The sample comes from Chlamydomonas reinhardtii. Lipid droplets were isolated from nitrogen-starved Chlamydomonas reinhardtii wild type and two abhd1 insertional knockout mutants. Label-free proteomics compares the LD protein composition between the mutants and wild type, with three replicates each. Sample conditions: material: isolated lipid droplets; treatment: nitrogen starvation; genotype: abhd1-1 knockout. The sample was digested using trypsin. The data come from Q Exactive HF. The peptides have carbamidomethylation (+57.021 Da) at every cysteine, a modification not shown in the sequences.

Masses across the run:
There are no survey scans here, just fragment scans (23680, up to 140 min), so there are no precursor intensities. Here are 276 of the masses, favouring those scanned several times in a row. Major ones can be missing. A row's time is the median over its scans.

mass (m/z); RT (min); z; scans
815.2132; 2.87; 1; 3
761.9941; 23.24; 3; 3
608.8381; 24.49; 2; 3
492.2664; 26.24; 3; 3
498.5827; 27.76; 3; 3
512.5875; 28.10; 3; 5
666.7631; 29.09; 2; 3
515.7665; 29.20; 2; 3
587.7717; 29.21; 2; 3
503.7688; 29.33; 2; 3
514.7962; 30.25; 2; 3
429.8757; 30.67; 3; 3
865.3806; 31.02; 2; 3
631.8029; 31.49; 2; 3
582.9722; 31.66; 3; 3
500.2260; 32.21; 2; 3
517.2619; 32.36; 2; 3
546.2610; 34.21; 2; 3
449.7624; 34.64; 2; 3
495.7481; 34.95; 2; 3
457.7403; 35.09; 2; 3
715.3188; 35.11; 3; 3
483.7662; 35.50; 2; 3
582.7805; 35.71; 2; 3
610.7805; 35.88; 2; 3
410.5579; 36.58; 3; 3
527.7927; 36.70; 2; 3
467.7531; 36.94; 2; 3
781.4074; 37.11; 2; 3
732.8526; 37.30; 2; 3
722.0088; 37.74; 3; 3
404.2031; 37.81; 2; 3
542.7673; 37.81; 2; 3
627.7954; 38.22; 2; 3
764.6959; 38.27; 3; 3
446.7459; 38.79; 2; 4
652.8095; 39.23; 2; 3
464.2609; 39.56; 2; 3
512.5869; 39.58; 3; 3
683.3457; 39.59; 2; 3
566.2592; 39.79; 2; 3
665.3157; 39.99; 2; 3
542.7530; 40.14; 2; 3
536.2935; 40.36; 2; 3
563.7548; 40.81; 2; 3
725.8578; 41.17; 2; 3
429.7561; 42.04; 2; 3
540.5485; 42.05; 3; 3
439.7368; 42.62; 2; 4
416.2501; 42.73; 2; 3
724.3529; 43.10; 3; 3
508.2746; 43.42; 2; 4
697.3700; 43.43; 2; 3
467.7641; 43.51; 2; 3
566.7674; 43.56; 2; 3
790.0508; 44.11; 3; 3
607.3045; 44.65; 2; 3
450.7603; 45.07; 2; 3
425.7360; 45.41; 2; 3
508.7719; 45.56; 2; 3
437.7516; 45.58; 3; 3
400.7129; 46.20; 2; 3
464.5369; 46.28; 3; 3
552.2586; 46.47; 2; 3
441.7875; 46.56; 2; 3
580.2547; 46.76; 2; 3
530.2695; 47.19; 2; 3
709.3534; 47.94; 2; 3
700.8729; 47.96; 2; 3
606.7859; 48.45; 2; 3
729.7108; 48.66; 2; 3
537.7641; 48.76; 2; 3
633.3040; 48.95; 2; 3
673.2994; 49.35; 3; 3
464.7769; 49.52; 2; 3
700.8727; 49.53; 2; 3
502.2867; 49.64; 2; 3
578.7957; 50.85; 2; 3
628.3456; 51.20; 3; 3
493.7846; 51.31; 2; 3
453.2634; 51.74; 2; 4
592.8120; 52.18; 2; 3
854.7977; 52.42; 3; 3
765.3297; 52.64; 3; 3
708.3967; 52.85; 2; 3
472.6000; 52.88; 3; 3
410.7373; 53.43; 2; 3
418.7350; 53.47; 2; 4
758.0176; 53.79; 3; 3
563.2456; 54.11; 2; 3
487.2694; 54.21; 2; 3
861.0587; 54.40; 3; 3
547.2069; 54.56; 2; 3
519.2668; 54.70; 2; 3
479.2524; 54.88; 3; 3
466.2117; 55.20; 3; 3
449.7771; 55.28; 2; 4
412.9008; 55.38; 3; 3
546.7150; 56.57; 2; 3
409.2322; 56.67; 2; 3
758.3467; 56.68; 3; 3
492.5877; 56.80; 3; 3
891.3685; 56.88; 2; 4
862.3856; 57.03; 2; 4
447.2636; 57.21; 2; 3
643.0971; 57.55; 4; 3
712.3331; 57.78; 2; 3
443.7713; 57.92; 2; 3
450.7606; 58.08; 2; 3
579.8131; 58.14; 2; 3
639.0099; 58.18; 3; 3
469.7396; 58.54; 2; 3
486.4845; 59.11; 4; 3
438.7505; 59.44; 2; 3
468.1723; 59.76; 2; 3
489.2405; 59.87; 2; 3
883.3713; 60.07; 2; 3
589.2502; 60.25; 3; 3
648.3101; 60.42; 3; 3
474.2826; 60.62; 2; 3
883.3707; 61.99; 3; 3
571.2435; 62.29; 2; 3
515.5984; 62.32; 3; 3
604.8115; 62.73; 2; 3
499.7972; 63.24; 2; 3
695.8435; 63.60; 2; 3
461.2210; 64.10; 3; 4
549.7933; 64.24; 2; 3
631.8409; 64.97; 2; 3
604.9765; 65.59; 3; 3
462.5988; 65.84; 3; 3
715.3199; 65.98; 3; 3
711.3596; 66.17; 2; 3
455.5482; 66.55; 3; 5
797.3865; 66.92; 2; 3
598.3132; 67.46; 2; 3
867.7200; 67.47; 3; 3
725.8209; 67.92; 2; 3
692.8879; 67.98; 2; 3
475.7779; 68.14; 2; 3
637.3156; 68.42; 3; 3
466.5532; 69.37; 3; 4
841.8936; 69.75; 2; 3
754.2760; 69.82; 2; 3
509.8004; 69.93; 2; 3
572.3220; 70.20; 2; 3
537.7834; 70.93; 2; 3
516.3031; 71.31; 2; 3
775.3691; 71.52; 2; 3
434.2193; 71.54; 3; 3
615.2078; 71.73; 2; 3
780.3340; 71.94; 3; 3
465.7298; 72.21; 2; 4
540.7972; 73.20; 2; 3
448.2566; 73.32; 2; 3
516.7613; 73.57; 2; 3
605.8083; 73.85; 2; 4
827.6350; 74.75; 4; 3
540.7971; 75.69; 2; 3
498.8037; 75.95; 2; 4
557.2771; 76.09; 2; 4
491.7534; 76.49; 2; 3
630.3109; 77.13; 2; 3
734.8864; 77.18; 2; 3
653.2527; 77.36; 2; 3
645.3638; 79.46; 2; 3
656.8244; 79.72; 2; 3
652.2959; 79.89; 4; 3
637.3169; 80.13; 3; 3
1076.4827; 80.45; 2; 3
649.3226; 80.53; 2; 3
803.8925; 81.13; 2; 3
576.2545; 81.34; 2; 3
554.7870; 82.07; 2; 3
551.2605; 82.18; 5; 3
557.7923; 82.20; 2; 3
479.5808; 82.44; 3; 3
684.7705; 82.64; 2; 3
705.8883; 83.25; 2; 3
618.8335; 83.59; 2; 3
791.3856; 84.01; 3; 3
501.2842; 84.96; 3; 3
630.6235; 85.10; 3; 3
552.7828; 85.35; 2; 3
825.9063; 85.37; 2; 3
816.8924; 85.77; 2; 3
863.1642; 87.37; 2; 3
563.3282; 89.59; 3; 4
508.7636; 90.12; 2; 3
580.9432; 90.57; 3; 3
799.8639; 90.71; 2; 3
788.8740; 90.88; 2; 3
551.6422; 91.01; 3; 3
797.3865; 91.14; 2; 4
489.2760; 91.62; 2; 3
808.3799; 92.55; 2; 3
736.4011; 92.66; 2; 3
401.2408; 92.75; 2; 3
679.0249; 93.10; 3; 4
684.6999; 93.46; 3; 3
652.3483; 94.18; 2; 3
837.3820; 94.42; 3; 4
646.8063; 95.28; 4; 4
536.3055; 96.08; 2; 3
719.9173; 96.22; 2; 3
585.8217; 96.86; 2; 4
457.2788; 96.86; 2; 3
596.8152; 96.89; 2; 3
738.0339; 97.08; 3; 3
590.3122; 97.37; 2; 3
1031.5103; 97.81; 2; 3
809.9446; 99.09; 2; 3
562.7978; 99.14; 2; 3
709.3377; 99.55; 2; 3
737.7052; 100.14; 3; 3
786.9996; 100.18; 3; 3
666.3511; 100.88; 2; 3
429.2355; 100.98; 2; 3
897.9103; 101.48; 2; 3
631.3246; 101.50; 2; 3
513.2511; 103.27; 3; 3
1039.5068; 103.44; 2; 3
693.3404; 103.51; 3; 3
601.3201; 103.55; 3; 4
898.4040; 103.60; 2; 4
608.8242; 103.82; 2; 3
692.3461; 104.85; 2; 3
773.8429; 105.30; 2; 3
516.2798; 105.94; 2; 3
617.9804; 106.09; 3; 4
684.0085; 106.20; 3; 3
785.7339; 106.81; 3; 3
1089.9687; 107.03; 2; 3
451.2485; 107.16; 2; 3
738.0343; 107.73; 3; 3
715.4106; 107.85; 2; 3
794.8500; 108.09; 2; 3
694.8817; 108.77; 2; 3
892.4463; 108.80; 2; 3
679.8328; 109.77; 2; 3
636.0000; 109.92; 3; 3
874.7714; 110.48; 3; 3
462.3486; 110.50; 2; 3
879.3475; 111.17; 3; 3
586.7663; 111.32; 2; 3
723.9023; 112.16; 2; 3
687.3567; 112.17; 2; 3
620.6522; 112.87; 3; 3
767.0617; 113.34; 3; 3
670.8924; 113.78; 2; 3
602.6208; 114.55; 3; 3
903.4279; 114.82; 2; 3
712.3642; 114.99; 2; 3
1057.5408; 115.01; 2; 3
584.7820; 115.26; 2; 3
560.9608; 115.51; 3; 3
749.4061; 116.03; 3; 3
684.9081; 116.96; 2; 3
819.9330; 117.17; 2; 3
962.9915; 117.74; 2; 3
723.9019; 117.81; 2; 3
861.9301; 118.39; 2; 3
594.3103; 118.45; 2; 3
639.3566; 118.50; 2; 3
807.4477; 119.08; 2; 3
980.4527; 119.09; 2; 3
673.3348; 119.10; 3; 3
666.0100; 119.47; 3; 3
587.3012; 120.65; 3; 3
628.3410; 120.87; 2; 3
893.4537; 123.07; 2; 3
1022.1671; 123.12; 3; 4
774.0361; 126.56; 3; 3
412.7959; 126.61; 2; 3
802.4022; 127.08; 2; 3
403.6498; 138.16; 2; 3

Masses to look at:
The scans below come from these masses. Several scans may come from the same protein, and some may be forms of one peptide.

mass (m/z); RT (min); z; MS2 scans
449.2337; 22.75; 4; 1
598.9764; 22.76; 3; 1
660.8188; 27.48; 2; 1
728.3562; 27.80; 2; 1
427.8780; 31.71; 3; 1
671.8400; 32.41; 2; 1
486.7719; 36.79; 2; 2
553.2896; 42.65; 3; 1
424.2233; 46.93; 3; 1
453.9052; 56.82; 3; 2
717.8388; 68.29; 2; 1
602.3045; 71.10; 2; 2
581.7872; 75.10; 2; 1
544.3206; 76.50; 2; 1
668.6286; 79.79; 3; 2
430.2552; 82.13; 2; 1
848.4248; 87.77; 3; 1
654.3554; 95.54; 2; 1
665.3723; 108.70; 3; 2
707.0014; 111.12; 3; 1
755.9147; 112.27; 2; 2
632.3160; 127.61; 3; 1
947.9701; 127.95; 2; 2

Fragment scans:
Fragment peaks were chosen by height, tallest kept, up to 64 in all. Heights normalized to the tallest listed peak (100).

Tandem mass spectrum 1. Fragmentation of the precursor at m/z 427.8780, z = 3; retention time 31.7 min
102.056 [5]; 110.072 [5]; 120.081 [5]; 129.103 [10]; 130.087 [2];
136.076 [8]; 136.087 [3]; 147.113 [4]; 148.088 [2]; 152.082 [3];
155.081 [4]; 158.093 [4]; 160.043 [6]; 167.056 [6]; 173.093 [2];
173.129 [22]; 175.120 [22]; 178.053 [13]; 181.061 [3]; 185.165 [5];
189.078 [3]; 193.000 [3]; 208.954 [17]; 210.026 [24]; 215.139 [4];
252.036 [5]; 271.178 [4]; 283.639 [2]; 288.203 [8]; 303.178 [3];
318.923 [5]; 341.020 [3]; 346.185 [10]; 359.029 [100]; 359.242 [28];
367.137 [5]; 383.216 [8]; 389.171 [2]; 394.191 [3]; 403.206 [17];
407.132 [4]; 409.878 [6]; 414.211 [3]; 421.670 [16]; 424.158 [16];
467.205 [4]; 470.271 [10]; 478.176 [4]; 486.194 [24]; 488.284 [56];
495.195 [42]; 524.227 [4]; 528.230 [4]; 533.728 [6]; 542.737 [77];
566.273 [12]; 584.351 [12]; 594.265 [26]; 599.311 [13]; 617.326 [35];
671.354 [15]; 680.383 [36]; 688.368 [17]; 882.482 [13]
Identified fragments: 175.120: y1, 288.203: y2, 359.242: y3, 488.284: y4, 617.326: y5, 688.368: y6, 367.137: b3, 424.158: b4, 495.195: b5, 594.265: b6, 158.093: y1-NH3, 271.178: y2-NH3, 470.271: y4-H2O, 599.311: y5-H2O, 407.132: b4-NH3, 566.273: a6, 102.056: imm. E, 110.072: imm. H
Sequence: DNHGAVAEEALR
Match confidence: 99%
Source protein: Uncharacterized protein (CHLRE_09g388200v5, A8IZK3)

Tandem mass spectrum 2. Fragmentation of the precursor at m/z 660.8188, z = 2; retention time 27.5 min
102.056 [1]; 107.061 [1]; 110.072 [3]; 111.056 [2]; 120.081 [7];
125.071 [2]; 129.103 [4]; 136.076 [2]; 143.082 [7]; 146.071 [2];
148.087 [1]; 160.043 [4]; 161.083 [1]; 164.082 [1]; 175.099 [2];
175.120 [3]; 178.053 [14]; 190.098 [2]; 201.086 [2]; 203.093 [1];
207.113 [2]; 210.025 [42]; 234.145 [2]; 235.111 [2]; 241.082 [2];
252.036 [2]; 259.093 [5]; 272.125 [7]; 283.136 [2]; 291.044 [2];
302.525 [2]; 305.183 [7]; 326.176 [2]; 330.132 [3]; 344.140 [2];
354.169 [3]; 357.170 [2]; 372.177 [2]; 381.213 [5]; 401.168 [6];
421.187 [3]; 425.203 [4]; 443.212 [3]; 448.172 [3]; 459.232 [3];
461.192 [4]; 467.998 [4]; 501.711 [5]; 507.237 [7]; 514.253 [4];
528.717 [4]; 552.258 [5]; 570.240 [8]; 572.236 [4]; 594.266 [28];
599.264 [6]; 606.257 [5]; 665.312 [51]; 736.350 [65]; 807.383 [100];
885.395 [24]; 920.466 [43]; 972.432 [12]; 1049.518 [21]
Identified fragments: 305.183: y3, 507.237: y5, 665.312: y7, 736.350: y8, 807.383: y9, 920.466: y10, 1049.518: y11, 143.082: b2, 272.125: b3, 401.168: b4, 514.253: b5, 129.103: y1-H2O, 125.071: b2-H2O, 201.086: int AE, 241.082: int EE-H2O, 259.093: int EE, 330.132: int AEE, 354.169: int EEL-H2O, 372.177: int EEL, 443.212: int AEEL, 102.056: imm. E
Sequence: AAEELAAASSDSAK
Match confidence: 99%
Source protein: Uncharacterized protein (CHLRE_12g525150v5, A0A2K3D4C3)

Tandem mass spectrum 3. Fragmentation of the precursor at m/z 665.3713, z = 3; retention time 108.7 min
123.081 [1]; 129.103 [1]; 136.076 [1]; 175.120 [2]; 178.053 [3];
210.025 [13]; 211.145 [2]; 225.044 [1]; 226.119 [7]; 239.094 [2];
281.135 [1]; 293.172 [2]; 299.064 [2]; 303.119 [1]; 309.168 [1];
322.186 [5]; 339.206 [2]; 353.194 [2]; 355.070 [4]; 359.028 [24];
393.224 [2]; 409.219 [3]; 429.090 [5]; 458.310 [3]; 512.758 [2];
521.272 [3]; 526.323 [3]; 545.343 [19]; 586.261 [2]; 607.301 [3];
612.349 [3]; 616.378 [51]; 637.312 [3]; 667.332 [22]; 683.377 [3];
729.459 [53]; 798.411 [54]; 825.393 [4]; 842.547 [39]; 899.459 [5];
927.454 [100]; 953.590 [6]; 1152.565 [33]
Identified fragments: 175.120: y1, 458.310: y4, 545.343: y5, 616.378: y6, 729.459: y7, 842.547: y8, 612.349: b6, 683.377: b7, 798.411: b8, 927.454: b9, 512.758: b10++, 1152.565: b11, 899.459: a9, 226.119: int PQ, 339.206: int PQL
Sequence: VLDRGAADEPQLIASGILR
Match confidence: 99%
Source protein: Uncharacterized protein (CHLRE_18g749397v5, A0A2K3CNJ8)

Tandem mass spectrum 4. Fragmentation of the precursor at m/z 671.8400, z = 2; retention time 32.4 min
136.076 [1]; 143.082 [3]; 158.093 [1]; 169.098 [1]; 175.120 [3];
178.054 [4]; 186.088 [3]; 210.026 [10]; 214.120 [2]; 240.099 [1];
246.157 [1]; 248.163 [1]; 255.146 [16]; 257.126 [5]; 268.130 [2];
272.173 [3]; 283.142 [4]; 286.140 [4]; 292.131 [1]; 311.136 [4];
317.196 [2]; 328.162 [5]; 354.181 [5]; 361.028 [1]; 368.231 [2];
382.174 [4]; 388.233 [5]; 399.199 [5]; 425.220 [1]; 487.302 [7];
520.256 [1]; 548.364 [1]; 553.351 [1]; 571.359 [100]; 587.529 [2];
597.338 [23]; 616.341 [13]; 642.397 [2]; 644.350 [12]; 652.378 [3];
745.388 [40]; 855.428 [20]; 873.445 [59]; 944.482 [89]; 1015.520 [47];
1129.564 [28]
Identified fragments: 175.120: y1, 246.157: y2, 317.196: y3, 388.233: y4, 487.302: y5, 616.341: y6, 745.388: y7, 873.445: y8, 944.482: y9, 1015.520: y10, 1129.564: y11, 143.082: b2, 214.120: b3, 328.162: b4, 399.199: b5, 158.093: y1-NH3, 855.428: y8-H2O, 311.136: b4-NH3, 382.174: b5-NH3, 186.088: int AN, 257.126: int AAN
Sequence: AAANAAQEEVAAAR
Match confidence: 99%
Source protein: Uncharacterized protein (CHLRE_12g525150v5, A0A2K3D4C3)

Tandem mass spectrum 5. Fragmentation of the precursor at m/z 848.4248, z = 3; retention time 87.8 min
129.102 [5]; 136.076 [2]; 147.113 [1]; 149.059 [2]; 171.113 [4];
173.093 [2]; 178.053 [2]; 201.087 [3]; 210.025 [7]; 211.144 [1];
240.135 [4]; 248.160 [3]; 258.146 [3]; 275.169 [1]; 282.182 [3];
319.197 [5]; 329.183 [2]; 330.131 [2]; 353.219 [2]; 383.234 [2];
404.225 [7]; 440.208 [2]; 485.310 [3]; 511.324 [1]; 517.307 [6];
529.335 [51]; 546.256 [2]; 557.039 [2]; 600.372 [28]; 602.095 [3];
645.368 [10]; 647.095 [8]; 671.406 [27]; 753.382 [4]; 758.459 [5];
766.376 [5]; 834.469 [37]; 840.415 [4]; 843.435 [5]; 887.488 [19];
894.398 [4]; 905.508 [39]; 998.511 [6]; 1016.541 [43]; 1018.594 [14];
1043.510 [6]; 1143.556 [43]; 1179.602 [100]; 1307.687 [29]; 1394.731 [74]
Identified fragments: 404.225: y4, 517.307: y5, 645.368: y6, 758.459: y7, 887.488: y8, 1016.541: y9, 1179.602: y10, 1307.687: y11, 998.511: y9-H2O, 330.131: int EAE, 136.076: imm. Y
Sequence: SKDEAEALYQTKYQ(+0.98)ELQITAGR
Match confidence: 90%

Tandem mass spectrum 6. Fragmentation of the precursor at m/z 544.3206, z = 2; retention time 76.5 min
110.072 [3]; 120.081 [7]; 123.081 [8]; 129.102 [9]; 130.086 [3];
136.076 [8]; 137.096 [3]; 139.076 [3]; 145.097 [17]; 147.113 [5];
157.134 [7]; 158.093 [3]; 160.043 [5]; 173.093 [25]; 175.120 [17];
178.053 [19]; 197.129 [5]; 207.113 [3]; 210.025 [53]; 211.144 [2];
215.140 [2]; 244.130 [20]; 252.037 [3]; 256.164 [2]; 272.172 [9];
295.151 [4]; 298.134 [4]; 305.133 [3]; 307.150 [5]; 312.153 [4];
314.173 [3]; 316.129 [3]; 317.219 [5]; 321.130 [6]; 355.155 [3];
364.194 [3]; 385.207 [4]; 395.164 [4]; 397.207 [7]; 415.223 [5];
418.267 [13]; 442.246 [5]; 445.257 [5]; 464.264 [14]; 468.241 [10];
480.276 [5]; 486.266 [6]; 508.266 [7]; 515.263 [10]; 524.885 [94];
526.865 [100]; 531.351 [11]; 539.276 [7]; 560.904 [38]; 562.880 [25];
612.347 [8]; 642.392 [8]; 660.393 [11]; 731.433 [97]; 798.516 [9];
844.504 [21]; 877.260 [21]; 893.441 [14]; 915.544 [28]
Identified fragments: 147.113: y1, 317.219: y3, 418.267: y4, 531.351: y5, 660.393: y6, 731.433: y7, 915.544: y9, 173.093: b2, 244.130: b3, 129.102: y1-H2O, 130.086: y1-NH3, 145.097: a2, 256.164: int AAL, 314.173: int LAE, 385.207: int ALAE
Sequence: TAALAELTAVK
Match confidence: 99%
Source protein: Uncharacterized protein (CHLRE_12g525150v5, A0A2K3D4C3)

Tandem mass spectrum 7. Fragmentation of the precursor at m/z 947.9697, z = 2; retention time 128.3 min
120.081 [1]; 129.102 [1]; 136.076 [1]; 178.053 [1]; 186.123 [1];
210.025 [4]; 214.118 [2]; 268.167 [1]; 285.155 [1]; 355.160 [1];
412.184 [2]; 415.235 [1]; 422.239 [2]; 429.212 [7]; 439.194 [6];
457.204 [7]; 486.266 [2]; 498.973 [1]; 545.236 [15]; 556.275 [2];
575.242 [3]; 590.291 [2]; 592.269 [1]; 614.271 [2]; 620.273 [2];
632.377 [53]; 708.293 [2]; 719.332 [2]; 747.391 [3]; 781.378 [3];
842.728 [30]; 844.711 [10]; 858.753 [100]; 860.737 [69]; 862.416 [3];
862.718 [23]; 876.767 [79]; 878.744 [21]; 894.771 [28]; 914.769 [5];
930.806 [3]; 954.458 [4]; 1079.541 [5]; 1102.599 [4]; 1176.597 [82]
Identified fragments: 422.239: y4, 632.377: y6, 747.391: y7, 1079.541: y11, 1176.597: y12, 457.204: b6, 556.275: b7, 719.332: b8, 129.102: y1-H2O, 439.194: b6-H2O, 214.118: int GGV, 268.167: int PLG, 285.155: int AGGV, 415.235: int PLGF, 486.266: int PLGFA, 545.236: int PGGAFD, 120.081: imm. F, 136.076: imm. Y
Sequence: GDAGGVVYPGGAFDPLGFAK
Match confidence: 90%
Source protein: Chlorophyll a-b binding protein, chloroplastic (Lhca1, Q05093)

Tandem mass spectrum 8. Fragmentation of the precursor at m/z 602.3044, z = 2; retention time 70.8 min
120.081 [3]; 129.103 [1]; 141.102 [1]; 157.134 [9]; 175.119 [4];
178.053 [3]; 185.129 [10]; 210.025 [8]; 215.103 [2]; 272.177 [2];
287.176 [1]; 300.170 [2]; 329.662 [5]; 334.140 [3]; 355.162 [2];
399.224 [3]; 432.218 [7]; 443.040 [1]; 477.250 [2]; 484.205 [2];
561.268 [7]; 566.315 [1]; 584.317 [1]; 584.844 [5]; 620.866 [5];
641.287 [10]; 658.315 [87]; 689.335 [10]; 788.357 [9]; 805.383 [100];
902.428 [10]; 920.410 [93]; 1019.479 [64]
Identified fragments: 175.119: y1, 432.218: y3, 561.268: y4, 658.315: y5, 329.662: y5++, 805.383: y6, 920.410: y7, 1019.479: y8, 185.129: b2, 399.224: b4, 641.287: y5-NH3, 788.357: y6-NH3, 157.134: a2, 215.103: int VD, 355.162: int PEQ, 484.205: int PEQE, 120.081: imm. F
Sequence: ALVDFPEQER
Match confidence: 99%
Source protein: Large ribosomal subunit protein eL14 domain-containing protein (CHLRE_17g701200v5, A8IQE3)

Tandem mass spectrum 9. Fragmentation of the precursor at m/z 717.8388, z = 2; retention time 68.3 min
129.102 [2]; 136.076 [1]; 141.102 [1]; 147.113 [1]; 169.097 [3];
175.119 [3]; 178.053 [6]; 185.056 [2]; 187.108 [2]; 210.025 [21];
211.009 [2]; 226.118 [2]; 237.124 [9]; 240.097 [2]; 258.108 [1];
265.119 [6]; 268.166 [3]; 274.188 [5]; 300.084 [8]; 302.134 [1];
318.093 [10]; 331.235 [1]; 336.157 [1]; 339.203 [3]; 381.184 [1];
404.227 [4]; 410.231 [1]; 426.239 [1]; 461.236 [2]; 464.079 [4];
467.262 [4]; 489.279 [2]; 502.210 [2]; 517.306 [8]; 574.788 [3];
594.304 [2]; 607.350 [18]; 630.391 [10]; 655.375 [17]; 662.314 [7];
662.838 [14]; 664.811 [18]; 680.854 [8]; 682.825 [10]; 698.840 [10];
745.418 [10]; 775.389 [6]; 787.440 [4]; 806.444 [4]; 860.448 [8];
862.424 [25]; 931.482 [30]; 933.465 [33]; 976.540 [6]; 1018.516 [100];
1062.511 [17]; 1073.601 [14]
Identified fragments: 175.119: y1, 404.227: y4, 517.306: y5, 630.391: y6, 745.418: y7, 860.448: y8, 931.482: y9, 1018.516: y10, 318.093: b3, 185.056: b2-H2O, 300.084: b3-H2O, 302.134: int SDV
Sequence: DSDVSADDIIGTAR
Match confidence: 99%
Source protein: C2 domain-containing protein (CHLRE_02g110350v5, A0A2K3E2Y6)

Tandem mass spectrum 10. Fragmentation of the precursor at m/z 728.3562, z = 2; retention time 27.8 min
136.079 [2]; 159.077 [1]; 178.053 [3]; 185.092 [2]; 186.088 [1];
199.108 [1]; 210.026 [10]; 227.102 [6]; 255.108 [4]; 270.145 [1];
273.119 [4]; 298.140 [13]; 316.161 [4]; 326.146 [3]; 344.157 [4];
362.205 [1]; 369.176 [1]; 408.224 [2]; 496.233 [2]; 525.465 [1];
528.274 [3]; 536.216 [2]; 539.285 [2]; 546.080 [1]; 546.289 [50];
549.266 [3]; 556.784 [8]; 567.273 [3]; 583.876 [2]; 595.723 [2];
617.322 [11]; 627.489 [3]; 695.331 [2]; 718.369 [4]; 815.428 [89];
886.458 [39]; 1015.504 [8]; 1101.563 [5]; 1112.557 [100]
Identified fragments: 362.205: y4, 546.289: y6, 617.322: y7, 718.369: y8, 815.428: y9, 408.224: y9++, 886.458: y10, 1015.504: y11, 1112.557: y12, 556.784: y12++, 159.077: b2, 273.119: b4, 344.157: b5, 528.274: y6-H2O, 255.108: b4-H2O, 326.146: b5-H2O, 316.161: a5, 185.092: int PS, 186.088: int AGG, 199.108: int PT, 227.102: int PE, 270.145: int APT, 298.140: int APE, 369.176: int APEA
Sequence: SAGGAPEAPTAPSASGK
Match confidence: 99%
Source protein: Uncharacterized protein (CHLRE_12g525150v5, A0A2K3D4C3)

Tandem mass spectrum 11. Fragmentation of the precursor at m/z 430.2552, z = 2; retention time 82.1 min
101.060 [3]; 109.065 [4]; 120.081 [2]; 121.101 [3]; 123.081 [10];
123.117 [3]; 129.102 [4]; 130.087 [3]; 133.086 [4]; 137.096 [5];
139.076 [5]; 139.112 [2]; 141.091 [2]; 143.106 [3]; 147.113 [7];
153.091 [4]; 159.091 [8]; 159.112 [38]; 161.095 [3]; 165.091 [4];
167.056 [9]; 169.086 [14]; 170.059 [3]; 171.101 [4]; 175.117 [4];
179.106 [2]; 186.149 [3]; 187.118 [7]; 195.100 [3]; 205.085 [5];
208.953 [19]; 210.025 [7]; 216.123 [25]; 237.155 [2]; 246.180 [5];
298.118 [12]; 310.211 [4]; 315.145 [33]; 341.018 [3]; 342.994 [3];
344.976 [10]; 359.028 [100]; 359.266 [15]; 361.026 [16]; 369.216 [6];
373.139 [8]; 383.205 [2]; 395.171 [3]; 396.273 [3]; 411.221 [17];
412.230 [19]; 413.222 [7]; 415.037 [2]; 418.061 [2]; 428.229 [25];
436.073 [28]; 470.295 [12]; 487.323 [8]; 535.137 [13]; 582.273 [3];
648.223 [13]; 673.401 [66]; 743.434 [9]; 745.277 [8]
Identified fragments: 147.113: y1, 246.180: y2, 359.266: y3, 487.323: y4, 673.401: y5, 129.102: y1-H2O, 130.087: y1-NH3, 470.295: y4-NH3, 159.112: a2, 428.229: int WQL, 159.091: imm. W
Sequence: SVWQLVK
Match confidence: 98%
Source protein: Uncharacterized protein (CHLRE_18g749397v5, A0A2K3CNJ8)

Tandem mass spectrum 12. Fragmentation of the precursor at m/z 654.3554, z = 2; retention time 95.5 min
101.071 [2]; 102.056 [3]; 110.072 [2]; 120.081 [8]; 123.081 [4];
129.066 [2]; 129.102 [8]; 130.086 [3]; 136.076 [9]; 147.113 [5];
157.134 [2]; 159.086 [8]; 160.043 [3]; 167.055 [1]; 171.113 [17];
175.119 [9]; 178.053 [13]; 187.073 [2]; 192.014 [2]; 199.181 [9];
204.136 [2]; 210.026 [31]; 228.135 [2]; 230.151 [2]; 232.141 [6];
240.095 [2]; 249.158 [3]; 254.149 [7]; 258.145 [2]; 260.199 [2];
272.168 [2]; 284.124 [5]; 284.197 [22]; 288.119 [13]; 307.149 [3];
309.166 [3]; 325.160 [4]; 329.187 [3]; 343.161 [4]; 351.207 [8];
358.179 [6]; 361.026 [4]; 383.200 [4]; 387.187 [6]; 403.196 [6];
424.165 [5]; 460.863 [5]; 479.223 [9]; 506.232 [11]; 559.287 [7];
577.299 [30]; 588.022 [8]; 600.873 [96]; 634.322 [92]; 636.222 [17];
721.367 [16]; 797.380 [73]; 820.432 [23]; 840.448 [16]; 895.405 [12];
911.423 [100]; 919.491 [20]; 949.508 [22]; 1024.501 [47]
Identified fragments: 147.113: y1, 204.136: y2, 351.207: y3, 577.299: y5, 634.322: y6, 797.380: y7, 911.423: y8, 1024.501: y9, 171.113: b2, 284.197: b3, 129.102: y1-H2O, 130.086: y1-NH3, 559.287: y5-H2O, 228.135: int IN, 284.124: int GPE, 102.056: imm. E, 120.081: imm. F, 136.076: imm. Y
Sequence: VALINYGPEFGK
Match confidence: 99%
Source protein: Large ribosomal subunit protein eL14 domain-containing protein (CHLRE_17g701200v5, A8IQE3)
Apparently also in the isolation window: TGEVVVFNLDGR (2+), giving 175.119: y1, 232.141: y2, 288.119: b3, 387.187: b4, 721.367: y6, 820.432: y7

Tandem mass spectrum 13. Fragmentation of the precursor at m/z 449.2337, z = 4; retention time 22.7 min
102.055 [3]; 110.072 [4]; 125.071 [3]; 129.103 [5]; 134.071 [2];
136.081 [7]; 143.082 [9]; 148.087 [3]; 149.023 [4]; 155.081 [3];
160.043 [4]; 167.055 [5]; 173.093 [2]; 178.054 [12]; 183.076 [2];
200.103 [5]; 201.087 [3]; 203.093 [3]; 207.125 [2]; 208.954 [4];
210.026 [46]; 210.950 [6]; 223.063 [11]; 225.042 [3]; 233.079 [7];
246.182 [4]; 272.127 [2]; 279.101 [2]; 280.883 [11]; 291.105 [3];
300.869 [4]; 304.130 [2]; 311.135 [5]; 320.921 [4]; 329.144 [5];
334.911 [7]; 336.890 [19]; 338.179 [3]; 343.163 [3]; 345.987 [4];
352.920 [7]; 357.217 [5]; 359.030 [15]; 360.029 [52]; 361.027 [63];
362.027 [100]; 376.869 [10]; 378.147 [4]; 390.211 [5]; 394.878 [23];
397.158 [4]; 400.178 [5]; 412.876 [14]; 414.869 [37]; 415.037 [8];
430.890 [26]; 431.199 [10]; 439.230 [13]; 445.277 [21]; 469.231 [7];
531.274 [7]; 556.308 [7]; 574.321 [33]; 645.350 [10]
Identified fragments: 246.182: y2, 445.277: y4, 574.321: y5, 645.350: y6, 143.082: b2, 343.163: b4, 129.103: y1-H2O, 357.217: y3-NH3, 556.308: y5-H2O, 125.071: b2-H2O, 102.055: imm. E, 110.072: imm. H
Sequence: AAAEQHKAAAEAAEAQVK
Match confidence: 90%
Source protein: Uncharacterized protein (CHLRE_12g525150v5, A0A2K3D4C3)

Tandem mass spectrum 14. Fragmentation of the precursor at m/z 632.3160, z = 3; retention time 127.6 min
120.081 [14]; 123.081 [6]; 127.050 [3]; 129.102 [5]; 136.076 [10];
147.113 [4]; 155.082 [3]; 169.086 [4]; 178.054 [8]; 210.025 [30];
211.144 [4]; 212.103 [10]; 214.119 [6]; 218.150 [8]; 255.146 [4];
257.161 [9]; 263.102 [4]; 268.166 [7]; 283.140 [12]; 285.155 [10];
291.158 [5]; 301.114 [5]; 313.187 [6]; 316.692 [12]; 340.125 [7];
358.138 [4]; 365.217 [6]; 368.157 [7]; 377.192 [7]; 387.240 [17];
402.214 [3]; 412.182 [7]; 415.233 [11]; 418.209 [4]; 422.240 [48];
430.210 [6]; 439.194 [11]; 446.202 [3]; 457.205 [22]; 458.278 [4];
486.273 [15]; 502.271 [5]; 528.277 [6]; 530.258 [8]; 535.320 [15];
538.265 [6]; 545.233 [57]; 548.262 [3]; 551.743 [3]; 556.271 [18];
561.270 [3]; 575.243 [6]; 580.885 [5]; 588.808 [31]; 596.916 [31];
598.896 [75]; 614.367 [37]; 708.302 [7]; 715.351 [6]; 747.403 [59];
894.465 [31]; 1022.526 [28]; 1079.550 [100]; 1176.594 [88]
Same neutral mass as scan 7, at another charge. Recurring here: that scan's b6, b7, y4, y7, y11 and y12.
Identified fragments: 147.113: y1, 218.150: y2, 365.217: y3, 422.240: y4, 535.320: y5, 268.166: y5++, 316.692: y6++, 747.403: y7, 894.465: y8, 1022.526: y10, 1079.550: y11, 1176.594: y12, 588.808: y12++, 301.114: b4, 358.138: b5, 457.205: b6, 556.271: b7, 129.102: y1-H2O, 340.125: b5-H2O, 439.194: b6-H2O, 538.265: b7-H2O, 528.277: a7, 155.082: int PG, 211.144: int PL, 212.103: int PGG, 214.119: int GGV, 263.102: int FD, 283.140: int PGGA, 285.155: int AGGV, 313.187: int GGVV, 415.233: int PLGF, 430.210: int PGGAF, 486.273: int PLGFA, 545.233: int PGGAFD, 120.081: imm. F, 136.076: imm. Y
Sequence: GDAGGVVYPGGAFDPLGFAK
Match confidence: 99%
Source protein: Chlorophyll a-b binding protein, chloroplastic (Lhca1, Q05093)

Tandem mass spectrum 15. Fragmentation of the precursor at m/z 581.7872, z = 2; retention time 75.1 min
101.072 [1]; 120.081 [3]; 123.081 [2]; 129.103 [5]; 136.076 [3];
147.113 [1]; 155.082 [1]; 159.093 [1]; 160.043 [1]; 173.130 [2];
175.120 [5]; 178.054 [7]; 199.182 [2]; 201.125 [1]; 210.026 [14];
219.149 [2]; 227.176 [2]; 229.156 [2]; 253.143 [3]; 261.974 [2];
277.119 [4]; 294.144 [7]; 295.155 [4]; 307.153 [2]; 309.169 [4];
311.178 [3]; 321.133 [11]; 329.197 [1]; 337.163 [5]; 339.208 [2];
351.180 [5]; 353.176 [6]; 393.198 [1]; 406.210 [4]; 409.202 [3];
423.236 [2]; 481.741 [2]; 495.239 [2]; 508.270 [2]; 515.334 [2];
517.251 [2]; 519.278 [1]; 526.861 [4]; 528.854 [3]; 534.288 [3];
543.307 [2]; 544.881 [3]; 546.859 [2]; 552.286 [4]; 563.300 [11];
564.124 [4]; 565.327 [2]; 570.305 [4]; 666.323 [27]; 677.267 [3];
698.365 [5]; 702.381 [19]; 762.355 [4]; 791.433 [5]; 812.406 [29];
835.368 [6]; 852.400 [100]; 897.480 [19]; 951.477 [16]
Identified fragments: 175.120: y1, 423.236: y3, 552.286: y4, 666.323: y5, 852.400: y6, 951.477: y7, 406.210: y3-NH3, 835.368: y6-NH3, 294.144: b3-NH3, 120.081: imm. F, 159.093: imm. W
Sequence: NPVWNETFR
Match confidence: 99%
Source protein: C2 domain-containing protein (CHLRE_02g110350v5, A0A2K3E2Y6)

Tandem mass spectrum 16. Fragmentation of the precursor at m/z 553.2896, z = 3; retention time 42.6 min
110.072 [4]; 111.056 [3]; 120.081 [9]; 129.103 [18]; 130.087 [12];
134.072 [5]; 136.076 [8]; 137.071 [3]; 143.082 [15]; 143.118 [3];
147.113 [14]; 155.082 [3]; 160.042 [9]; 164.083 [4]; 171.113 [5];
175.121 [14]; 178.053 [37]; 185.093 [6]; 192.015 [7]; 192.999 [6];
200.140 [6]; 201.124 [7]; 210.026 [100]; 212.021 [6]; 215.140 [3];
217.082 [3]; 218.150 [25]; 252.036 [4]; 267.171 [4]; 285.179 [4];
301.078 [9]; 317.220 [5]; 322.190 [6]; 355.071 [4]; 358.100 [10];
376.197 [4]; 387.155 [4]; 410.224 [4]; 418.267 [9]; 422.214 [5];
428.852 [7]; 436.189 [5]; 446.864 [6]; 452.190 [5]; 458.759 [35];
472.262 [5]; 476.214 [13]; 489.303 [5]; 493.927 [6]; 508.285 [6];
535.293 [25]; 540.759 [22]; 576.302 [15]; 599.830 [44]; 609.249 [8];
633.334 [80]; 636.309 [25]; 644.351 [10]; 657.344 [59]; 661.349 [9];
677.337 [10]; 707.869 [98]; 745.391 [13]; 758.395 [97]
Identified fragments: 147.113: y1, 218.150: y2, 317.220: y3, 418.267: y4, 489.303: y5, 599.830: y10++, 657.344: y11++, 707.869: y12++, 758.395: y13++, 143.082: b2, 129.103: y1-H2O, 130.087: y1-NH3, 200.140: y2-H2O, 201.124: y2-NH3, 143.118: int VA-CO, 171.113: int VA, 217.082: int TD, 120.081: imm. F, 136.076: imm. Y
Sequence: AATTDFDRYKATVAK
Match confidence: 99%
Source protein: Large ribosomal subunit protein eL14 domain-containing protein (CHLRE_17g701200v5, A8IQE3)

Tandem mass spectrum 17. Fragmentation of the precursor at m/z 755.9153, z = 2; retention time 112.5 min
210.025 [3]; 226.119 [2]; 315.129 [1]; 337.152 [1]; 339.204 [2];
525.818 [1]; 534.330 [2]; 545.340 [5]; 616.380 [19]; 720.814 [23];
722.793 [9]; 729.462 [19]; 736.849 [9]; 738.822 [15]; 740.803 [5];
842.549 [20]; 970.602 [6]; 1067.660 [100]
Relative to scan 3, this peptide measures about 483.28 Da lighter. The peaks in common include that scan's y5, y6, y7 and y8. Moved by the same mass: scan 3's b8 to 315.129 (b4 here).
Identified fragments: 545.340: y5, 616.380: y6, 729.462: y7, 842.549: y8, 970.602: y9, 1067.660: y10, 534.330: y10++, 315.129: b4, 525.818: y10-NH3++, 226.119: int PQ, 339.204: int PQL
Sequence: GAADEPQLIASGILR
Match confidence: 99%
Source protein: Uncharacterized protein (CHLRE_18g749397v5, A0A2K3CNJ8)

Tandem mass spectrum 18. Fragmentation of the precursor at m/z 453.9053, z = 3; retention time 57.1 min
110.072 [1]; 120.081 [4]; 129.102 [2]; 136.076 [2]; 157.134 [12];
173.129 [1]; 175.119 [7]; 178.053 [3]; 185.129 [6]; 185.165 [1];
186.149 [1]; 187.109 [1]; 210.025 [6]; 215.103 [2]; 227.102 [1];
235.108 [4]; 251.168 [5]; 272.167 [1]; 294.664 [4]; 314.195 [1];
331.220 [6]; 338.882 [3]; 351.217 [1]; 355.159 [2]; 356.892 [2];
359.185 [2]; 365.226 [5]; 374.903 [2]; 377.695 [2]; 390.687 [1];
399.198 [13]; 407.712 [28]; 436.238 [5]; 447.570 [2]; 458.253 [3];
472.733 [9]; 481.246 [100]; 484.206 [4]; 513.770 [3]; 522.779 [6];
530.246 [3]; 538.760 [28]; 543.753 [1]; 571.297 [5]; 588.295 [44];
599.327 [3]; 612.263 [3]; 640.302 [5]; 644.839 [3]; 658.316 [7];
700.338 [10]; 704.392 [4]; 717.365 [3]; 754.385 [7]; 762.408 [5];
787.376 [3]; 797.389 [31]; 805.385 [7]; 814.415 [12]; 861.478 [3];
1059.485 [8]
Relative to scan 8, this peptide measures about 156.10 Da heavier. Shared peaks include that scan's b2 and y1. Moved by the same mass, divided by the ion's charge: scan 8's y4 to 717.365 (y5 here), y5 to 814.415 (y6 here), y5++ to 407.712 (y6++ here).
Identified fragments: 175.119: y1, 331.220: y2, 294.664: y4++, 717.365: y5, 359.185: y5++, 814.415: y6, 407.712: y6++, 481.246: y7++, 538.760: y8++, 588.295: y9++, 644.839: y10++, 185.129: b2, 314.195: y2-NH3, 571.297: y4-NH3, 700.338: y5-NH3, 797.389: y6-NH3, 399.198: y6-NH3++, 472.733: y7-NH3++, 1059.485: y8-NH3, 530.246: y8-NH3++, 157.134: a2, 187.109: int VD-CO, 215.103: int VD, 227.102: int PE, 355.159: int PEQ, 484.206: int PEQE, 640.302: int PEQER, 120.081: imm. F
Sequence: ALVDFPEQERR
Match confidence: 99%
Source protein: Large ribosomal subunit protein eL14 domain-containing protein (CHLRE_17g701200v5, A8IQE3)

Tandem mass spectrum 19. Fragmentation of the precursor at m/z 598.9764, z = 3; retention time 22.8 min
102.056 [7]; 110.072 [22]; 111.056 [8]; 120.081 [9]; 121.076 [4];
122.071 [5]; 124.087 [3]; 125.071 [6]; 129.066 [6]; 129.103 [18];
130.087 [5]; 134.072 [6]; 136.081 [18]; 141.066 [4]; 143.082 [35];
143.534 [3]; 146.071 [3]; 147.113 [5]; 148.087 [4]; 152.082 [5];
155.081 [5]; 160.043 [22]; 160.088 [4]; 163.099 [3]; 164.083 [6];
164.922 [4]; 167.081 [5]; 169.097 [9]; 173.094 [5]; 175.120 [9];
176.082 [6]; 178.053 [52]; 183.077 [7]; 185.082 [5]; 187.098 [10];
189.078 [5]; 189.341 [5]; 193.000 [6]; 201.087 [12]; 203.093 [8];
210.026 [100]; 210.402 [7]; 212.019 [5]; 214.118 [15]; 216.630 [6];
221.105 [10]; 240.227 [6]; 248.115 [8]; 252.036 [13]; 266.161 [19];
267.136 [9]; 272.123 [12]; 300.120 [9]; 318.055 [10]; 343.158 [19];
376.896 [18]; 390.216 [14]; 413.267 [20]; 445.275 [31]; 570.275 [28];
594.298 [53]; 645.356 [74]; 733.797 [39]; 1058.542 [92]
Identified fragments: 147.113: y1, 445.275: y4, 645.356: y6, 1058.542: y11, 143.082: b2, 214.118: b3, 343.158: b4, 129.103: y1-H2O, 130.087: y1-NH3, 125.071: b2-H2O, 272.123: int AAE, 102.056: imm. E, 110.072: imm. H
Sequence: AAAEQHKAAAEAAEAQVK at M+1
Match confidence: 70%
Source protein: Uncharacterized protein (CHLRE_12g525150v5, A0A2K3D4C3), if the peptide is right

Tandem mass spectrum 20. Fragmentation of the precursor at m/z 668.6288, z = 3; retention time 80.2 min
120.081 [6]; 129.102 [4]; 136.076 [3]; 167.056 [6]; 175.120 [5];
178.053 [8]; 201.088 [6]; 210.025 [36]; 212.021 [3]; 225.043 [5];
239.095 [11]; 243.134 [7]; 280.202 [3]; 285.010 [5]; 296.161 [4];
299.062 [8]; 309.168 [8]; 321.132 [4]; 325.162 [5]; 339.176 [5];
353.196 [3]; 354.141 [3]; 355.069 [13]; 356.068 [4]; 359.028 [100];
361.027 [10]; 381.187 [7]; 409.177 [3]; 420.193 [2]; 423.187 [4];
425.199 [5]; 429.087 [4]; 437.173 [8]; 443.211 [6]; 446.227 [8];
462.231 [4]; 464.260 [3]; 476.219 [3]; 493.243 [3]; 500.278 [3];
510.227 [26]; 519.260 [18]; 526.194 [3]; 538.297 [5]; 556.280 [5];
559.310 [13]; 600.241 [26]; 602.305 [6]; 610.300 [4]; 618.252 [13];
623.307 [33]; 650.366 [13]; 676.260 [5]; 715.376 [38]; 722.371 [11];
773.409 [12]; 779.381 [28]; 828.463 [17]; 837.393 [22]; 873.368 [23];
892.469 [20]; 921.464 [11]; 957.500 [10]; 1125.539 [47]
Identified fragments: 423.187: y3, 510.227: y4, 623.307: y5, 722.371: y6, 837.393: y7, 354.141: b3, 618.252: b5, 873.368: b8, 129.102: y1-H2O, 559.310: y5-CH4SO, 437.173: b4-H2O, 600.241: b5-H2O, 120.081: imm. F, 136.076: imm. Y
Sequence: TDHTYPTGFM(+15.99)DVISM(+15.99)EK
Match confidence: 99%
Source protein: 40S ribosomal protein S4 (CHLRE_06g308250v5, A8IMP6)

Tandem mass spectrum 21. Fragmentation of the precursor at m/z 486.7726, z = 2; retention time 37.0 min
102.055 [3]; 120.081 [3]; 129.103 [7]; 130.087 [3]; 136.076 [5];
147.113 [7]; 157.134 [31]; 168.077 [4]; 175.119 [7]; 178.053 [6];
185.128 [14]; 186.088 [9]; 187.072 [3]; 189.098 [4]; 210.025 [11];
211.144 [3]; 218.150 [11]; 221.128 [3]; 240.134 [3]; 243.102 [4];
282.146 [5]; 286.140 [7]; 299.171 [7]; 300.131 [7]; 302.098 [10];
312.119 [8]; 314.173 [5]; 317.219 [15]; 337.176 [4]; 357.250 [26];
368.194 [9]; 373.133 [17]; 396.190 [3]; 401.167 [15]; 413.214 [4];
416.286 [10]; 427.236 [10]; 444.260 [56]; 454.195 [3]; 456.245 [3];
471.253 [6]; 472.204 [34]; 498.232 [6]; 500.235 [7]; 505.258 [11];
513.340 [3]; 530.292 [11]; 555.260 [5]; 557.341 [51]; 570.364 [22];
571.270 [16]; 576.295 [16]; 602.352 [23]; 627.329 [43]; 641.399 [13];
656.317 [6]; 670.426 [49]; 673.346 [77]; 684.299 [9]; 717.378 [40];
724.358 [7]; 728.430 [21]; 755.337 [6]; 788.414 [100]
Identified fragments: 147.113: y1, 218.150: y2, 317.219: y3, 416.286: y4, 602.352: y6, 717.378: y7, 788.414: y8, 185.128: b2, 129.103: y1-H2O, 130.087: y1-NH3, 157.134: a2, 286.140: int ADV, 302.098: int DAD, 314.173: int DVV, 373.133: int ADAD, 401.167: int DADV
Sequence: ALADADVVAK
Match confidence: 99%
Source protein: Large ribosomal subunit protein eL14 domain-containing protein (CHLRE_17g701200v5, A8IQE3)
Apparently also in the isolation window: GGGQIIPTAR (2+), giving 175.119: y1, 300.131: b4, 413.214: b5, 444.260: y4, 557.341: y5, 670.426: y6

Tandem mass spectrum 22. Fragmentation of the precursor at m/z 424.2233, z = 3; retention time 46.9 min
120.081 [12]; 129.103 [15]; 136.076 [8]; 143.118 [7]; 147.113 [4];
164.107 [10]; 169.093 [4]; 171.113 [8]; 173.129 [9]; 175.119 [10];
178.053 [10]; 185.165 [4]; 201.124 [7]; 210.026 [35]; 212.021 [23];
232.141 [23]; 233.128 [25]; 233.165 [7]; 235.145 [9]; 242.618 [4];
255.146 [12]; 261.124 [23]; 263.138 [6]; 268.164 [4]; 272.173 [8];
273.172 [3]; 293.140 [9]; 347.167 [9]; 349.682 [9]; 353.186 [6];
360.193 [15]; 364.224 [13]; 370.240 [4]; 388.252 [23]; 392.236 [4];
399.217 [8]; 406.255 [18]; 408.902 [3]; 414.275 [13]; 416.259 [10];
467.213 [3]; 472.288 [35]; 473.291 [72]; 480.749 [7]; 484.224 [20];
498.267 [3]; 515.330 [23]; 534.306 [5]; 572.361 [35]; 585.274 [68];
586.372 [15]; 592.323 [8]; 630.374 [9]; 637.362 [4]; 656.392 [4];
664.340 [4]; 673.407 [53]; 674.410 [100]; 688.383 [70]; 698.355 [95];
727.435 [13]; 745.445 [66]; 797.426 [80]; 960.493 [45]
Identified fragments: 175.119: y1, 232.141: y2, 347.167: y3, 484.224: y4, 242.618: y4++, 585.274: y5, 293.140: y5++, 698.355: y6, 349.682: y6++, 797.426: y7, 399.217: y7++, 960.493: y8, 480.749: y8++, 353.186: y9+++, 360.193: int VPY, 136.076: imm. Y
Sequence: GGVPYVITHDGR
Match confidence: 99%
Source protein: 40S ribosomal protein S4 (CHLRE_06g308250v5, A8IMP6)

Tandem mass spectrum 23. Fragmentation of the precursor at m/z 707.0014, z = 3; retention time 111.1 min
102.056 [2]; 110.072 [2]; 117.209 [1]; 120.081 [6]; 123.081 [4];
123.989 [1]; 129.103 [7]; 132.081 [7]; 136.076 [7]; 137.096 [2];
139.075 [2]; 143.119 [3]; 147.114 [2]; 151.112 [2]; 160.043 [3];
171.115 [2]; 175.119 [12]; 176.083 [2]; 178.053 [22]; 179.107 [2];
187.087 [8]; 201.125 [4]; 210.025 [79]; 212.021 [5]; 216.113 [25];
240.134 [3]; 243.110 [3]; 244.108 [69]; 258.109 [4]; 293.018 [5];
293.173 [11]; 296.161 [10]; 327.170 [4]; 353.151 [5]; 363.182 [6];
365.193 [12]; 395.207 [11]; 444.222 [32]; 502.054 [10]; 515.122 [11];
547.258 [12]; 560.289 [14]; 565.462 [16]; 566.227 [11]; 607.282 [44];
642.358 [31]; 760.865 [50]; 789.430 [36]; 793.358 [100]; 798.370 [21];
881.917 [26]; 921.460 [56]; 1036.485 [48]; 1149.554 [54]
Identified fragments: 175.119: y1, 444.222: y4, 607.282: y5, 793.358: y6, 921.460: y7, 1036.485: y8, 1149.554: y9, 760.865: y14++, 881.917: y17++, 244.108: b2, 216.113: a2, 143.119: int LG-CO, 171.115: int LG, 243.110: int GGQ, 258.109: int AAD, 136.076: imm. Y
Sequence: GWLGGQGGAADLDKWYGPDR
Match confidence: 99%
Source protein: Chlorophyll a-b binding protein, chloroplastic (lhcb5, Q9FEK6)

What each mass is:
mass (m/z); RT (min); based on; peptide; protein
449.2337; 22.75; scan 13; AAAEQHKAAAEAAEAQVK; Uncharacterized protein (A0A2K3D4C3)
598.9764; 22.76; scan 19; AAAEQHKAAAEAAEAQVK at M+1 (uncertain); Uncharacterized protein (A0A2K3D4C3), if the peptide is right
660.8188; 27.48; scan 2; AAEELAAASSDSAK; Uncharacterized protein (A0A2K3D4C3)
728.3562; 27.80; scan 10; SAGGAPEAPTAPSASGK; Uncharacterized protein (A0A2K3D4C3)
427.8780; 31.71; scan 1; DNHGAVAEEALR; Uncharacterized protein (A8IZK3)
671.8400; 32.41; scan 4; AAANAAQEEVAAAR; Uncharacterized protein (A0A2K3D4C3)
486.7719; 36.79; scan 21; ALADADVVAK; Large ribosomal subunit protein eL14 domain-containing protein (A8IQE3)
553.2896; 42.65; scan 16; AATTDFDRYKATVAK; Large ribosomal subunit protein eL14 domain-containing protein (A8IQE3)
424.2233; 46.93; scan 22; GGVPYVITHDGR; 40S ribosomal protein S4 (A8IMP6)
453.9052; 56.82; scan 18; ALVDFPEQERR; Large ribosomal subunit protein eL14 domain-containing protein (A8IQE3)
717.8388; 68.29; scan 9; DSDVSADDIIGTAR; C2 domain-containing protein (A0A2K3E2Y6)
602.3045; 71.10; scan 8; ALVDFPEQER; Large ribosomal subunit protein eL14 domain-containing protein (A8IQE3)
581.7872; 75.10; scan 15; NPVWNETFR; C2 domain-containing protein (A0A2K3E2Y6)
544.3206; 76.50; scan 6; TAALAELTAVK; Uncharacterized protein (A0A2K3D4C3)
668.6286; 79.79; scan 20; TDHTYPTGFM(+15.99)DVISM(+15.99)EK; 40S ribosomal protein S4 (A8IMP6)
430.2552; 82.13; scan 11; SVWQLVK; Uncharacterized protein (A0A2K3CNJ8)
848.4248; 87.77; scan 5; SKDEAEALYQTKYQ(+0.98)ELQITAGR; -
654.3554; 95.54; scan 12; VALINYGPEFGK; Large ribosomal subunit protein eL14 domain-containing protein (A8IQE3)
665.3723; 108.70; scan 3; VLDRGAADEPQLIASGILR; Uncharacterized protein (A0A2K3CNJ8)
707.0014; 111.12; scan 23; GWLGGQGGAADLDKWYGPDR; lhcb5
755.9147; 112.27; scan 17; GAADEPQLIASGILR; Uncharacterized protein (A0A2K3CNJ8)
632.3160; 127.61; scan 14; GDAGGVVYPGGAFDPLGFAK; Lhca1
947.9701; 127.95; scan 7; GDAGGVVYPGGAFDPLGFAK; Lhca1

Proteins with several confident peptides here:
- Scans 2, 4, 6, 10 and 13: 5 peptides of Uncharacterized protein (CHLRE_12g525150v5, A0A2K3D4C3). These scans cover residues 112-129, 154-167, 173-186, 260-270 and 389-405 of its 670 residues. Scan 19 may belong here too.
- Scans 3, 11 and 17: 3 peptides of Uncharacterized protein (CHLRE_18g749397v5, A0A2K3CNJ8). These scans cover residues 22-40 and 259-265 of its 304 residues.
- Scans 8, 12, 16, 18 and 21: 5 peptides of Large ribosomal subunit protein eL14 domain-containing protein (CHLRE_17g701200v5, A8IQE3). These scans cover residues 12-23, 36-46, 74-83 and 100-114 of its 137 residues.
- Scans 9 and 15: 2 peptides of C2 domain-containing protein (CHLRE_02g110350v5, A0A2K3E2Y6). These scans cover residues 51-59 and 74-87 of its 278 residues.
- Scans 20 and 22: 2 peptides of 40S ribosomal protein S4 (CHLRE_06g308250v5, A8IMP6). These scans cover residues 78-94 and 134-145 of its 261 residues.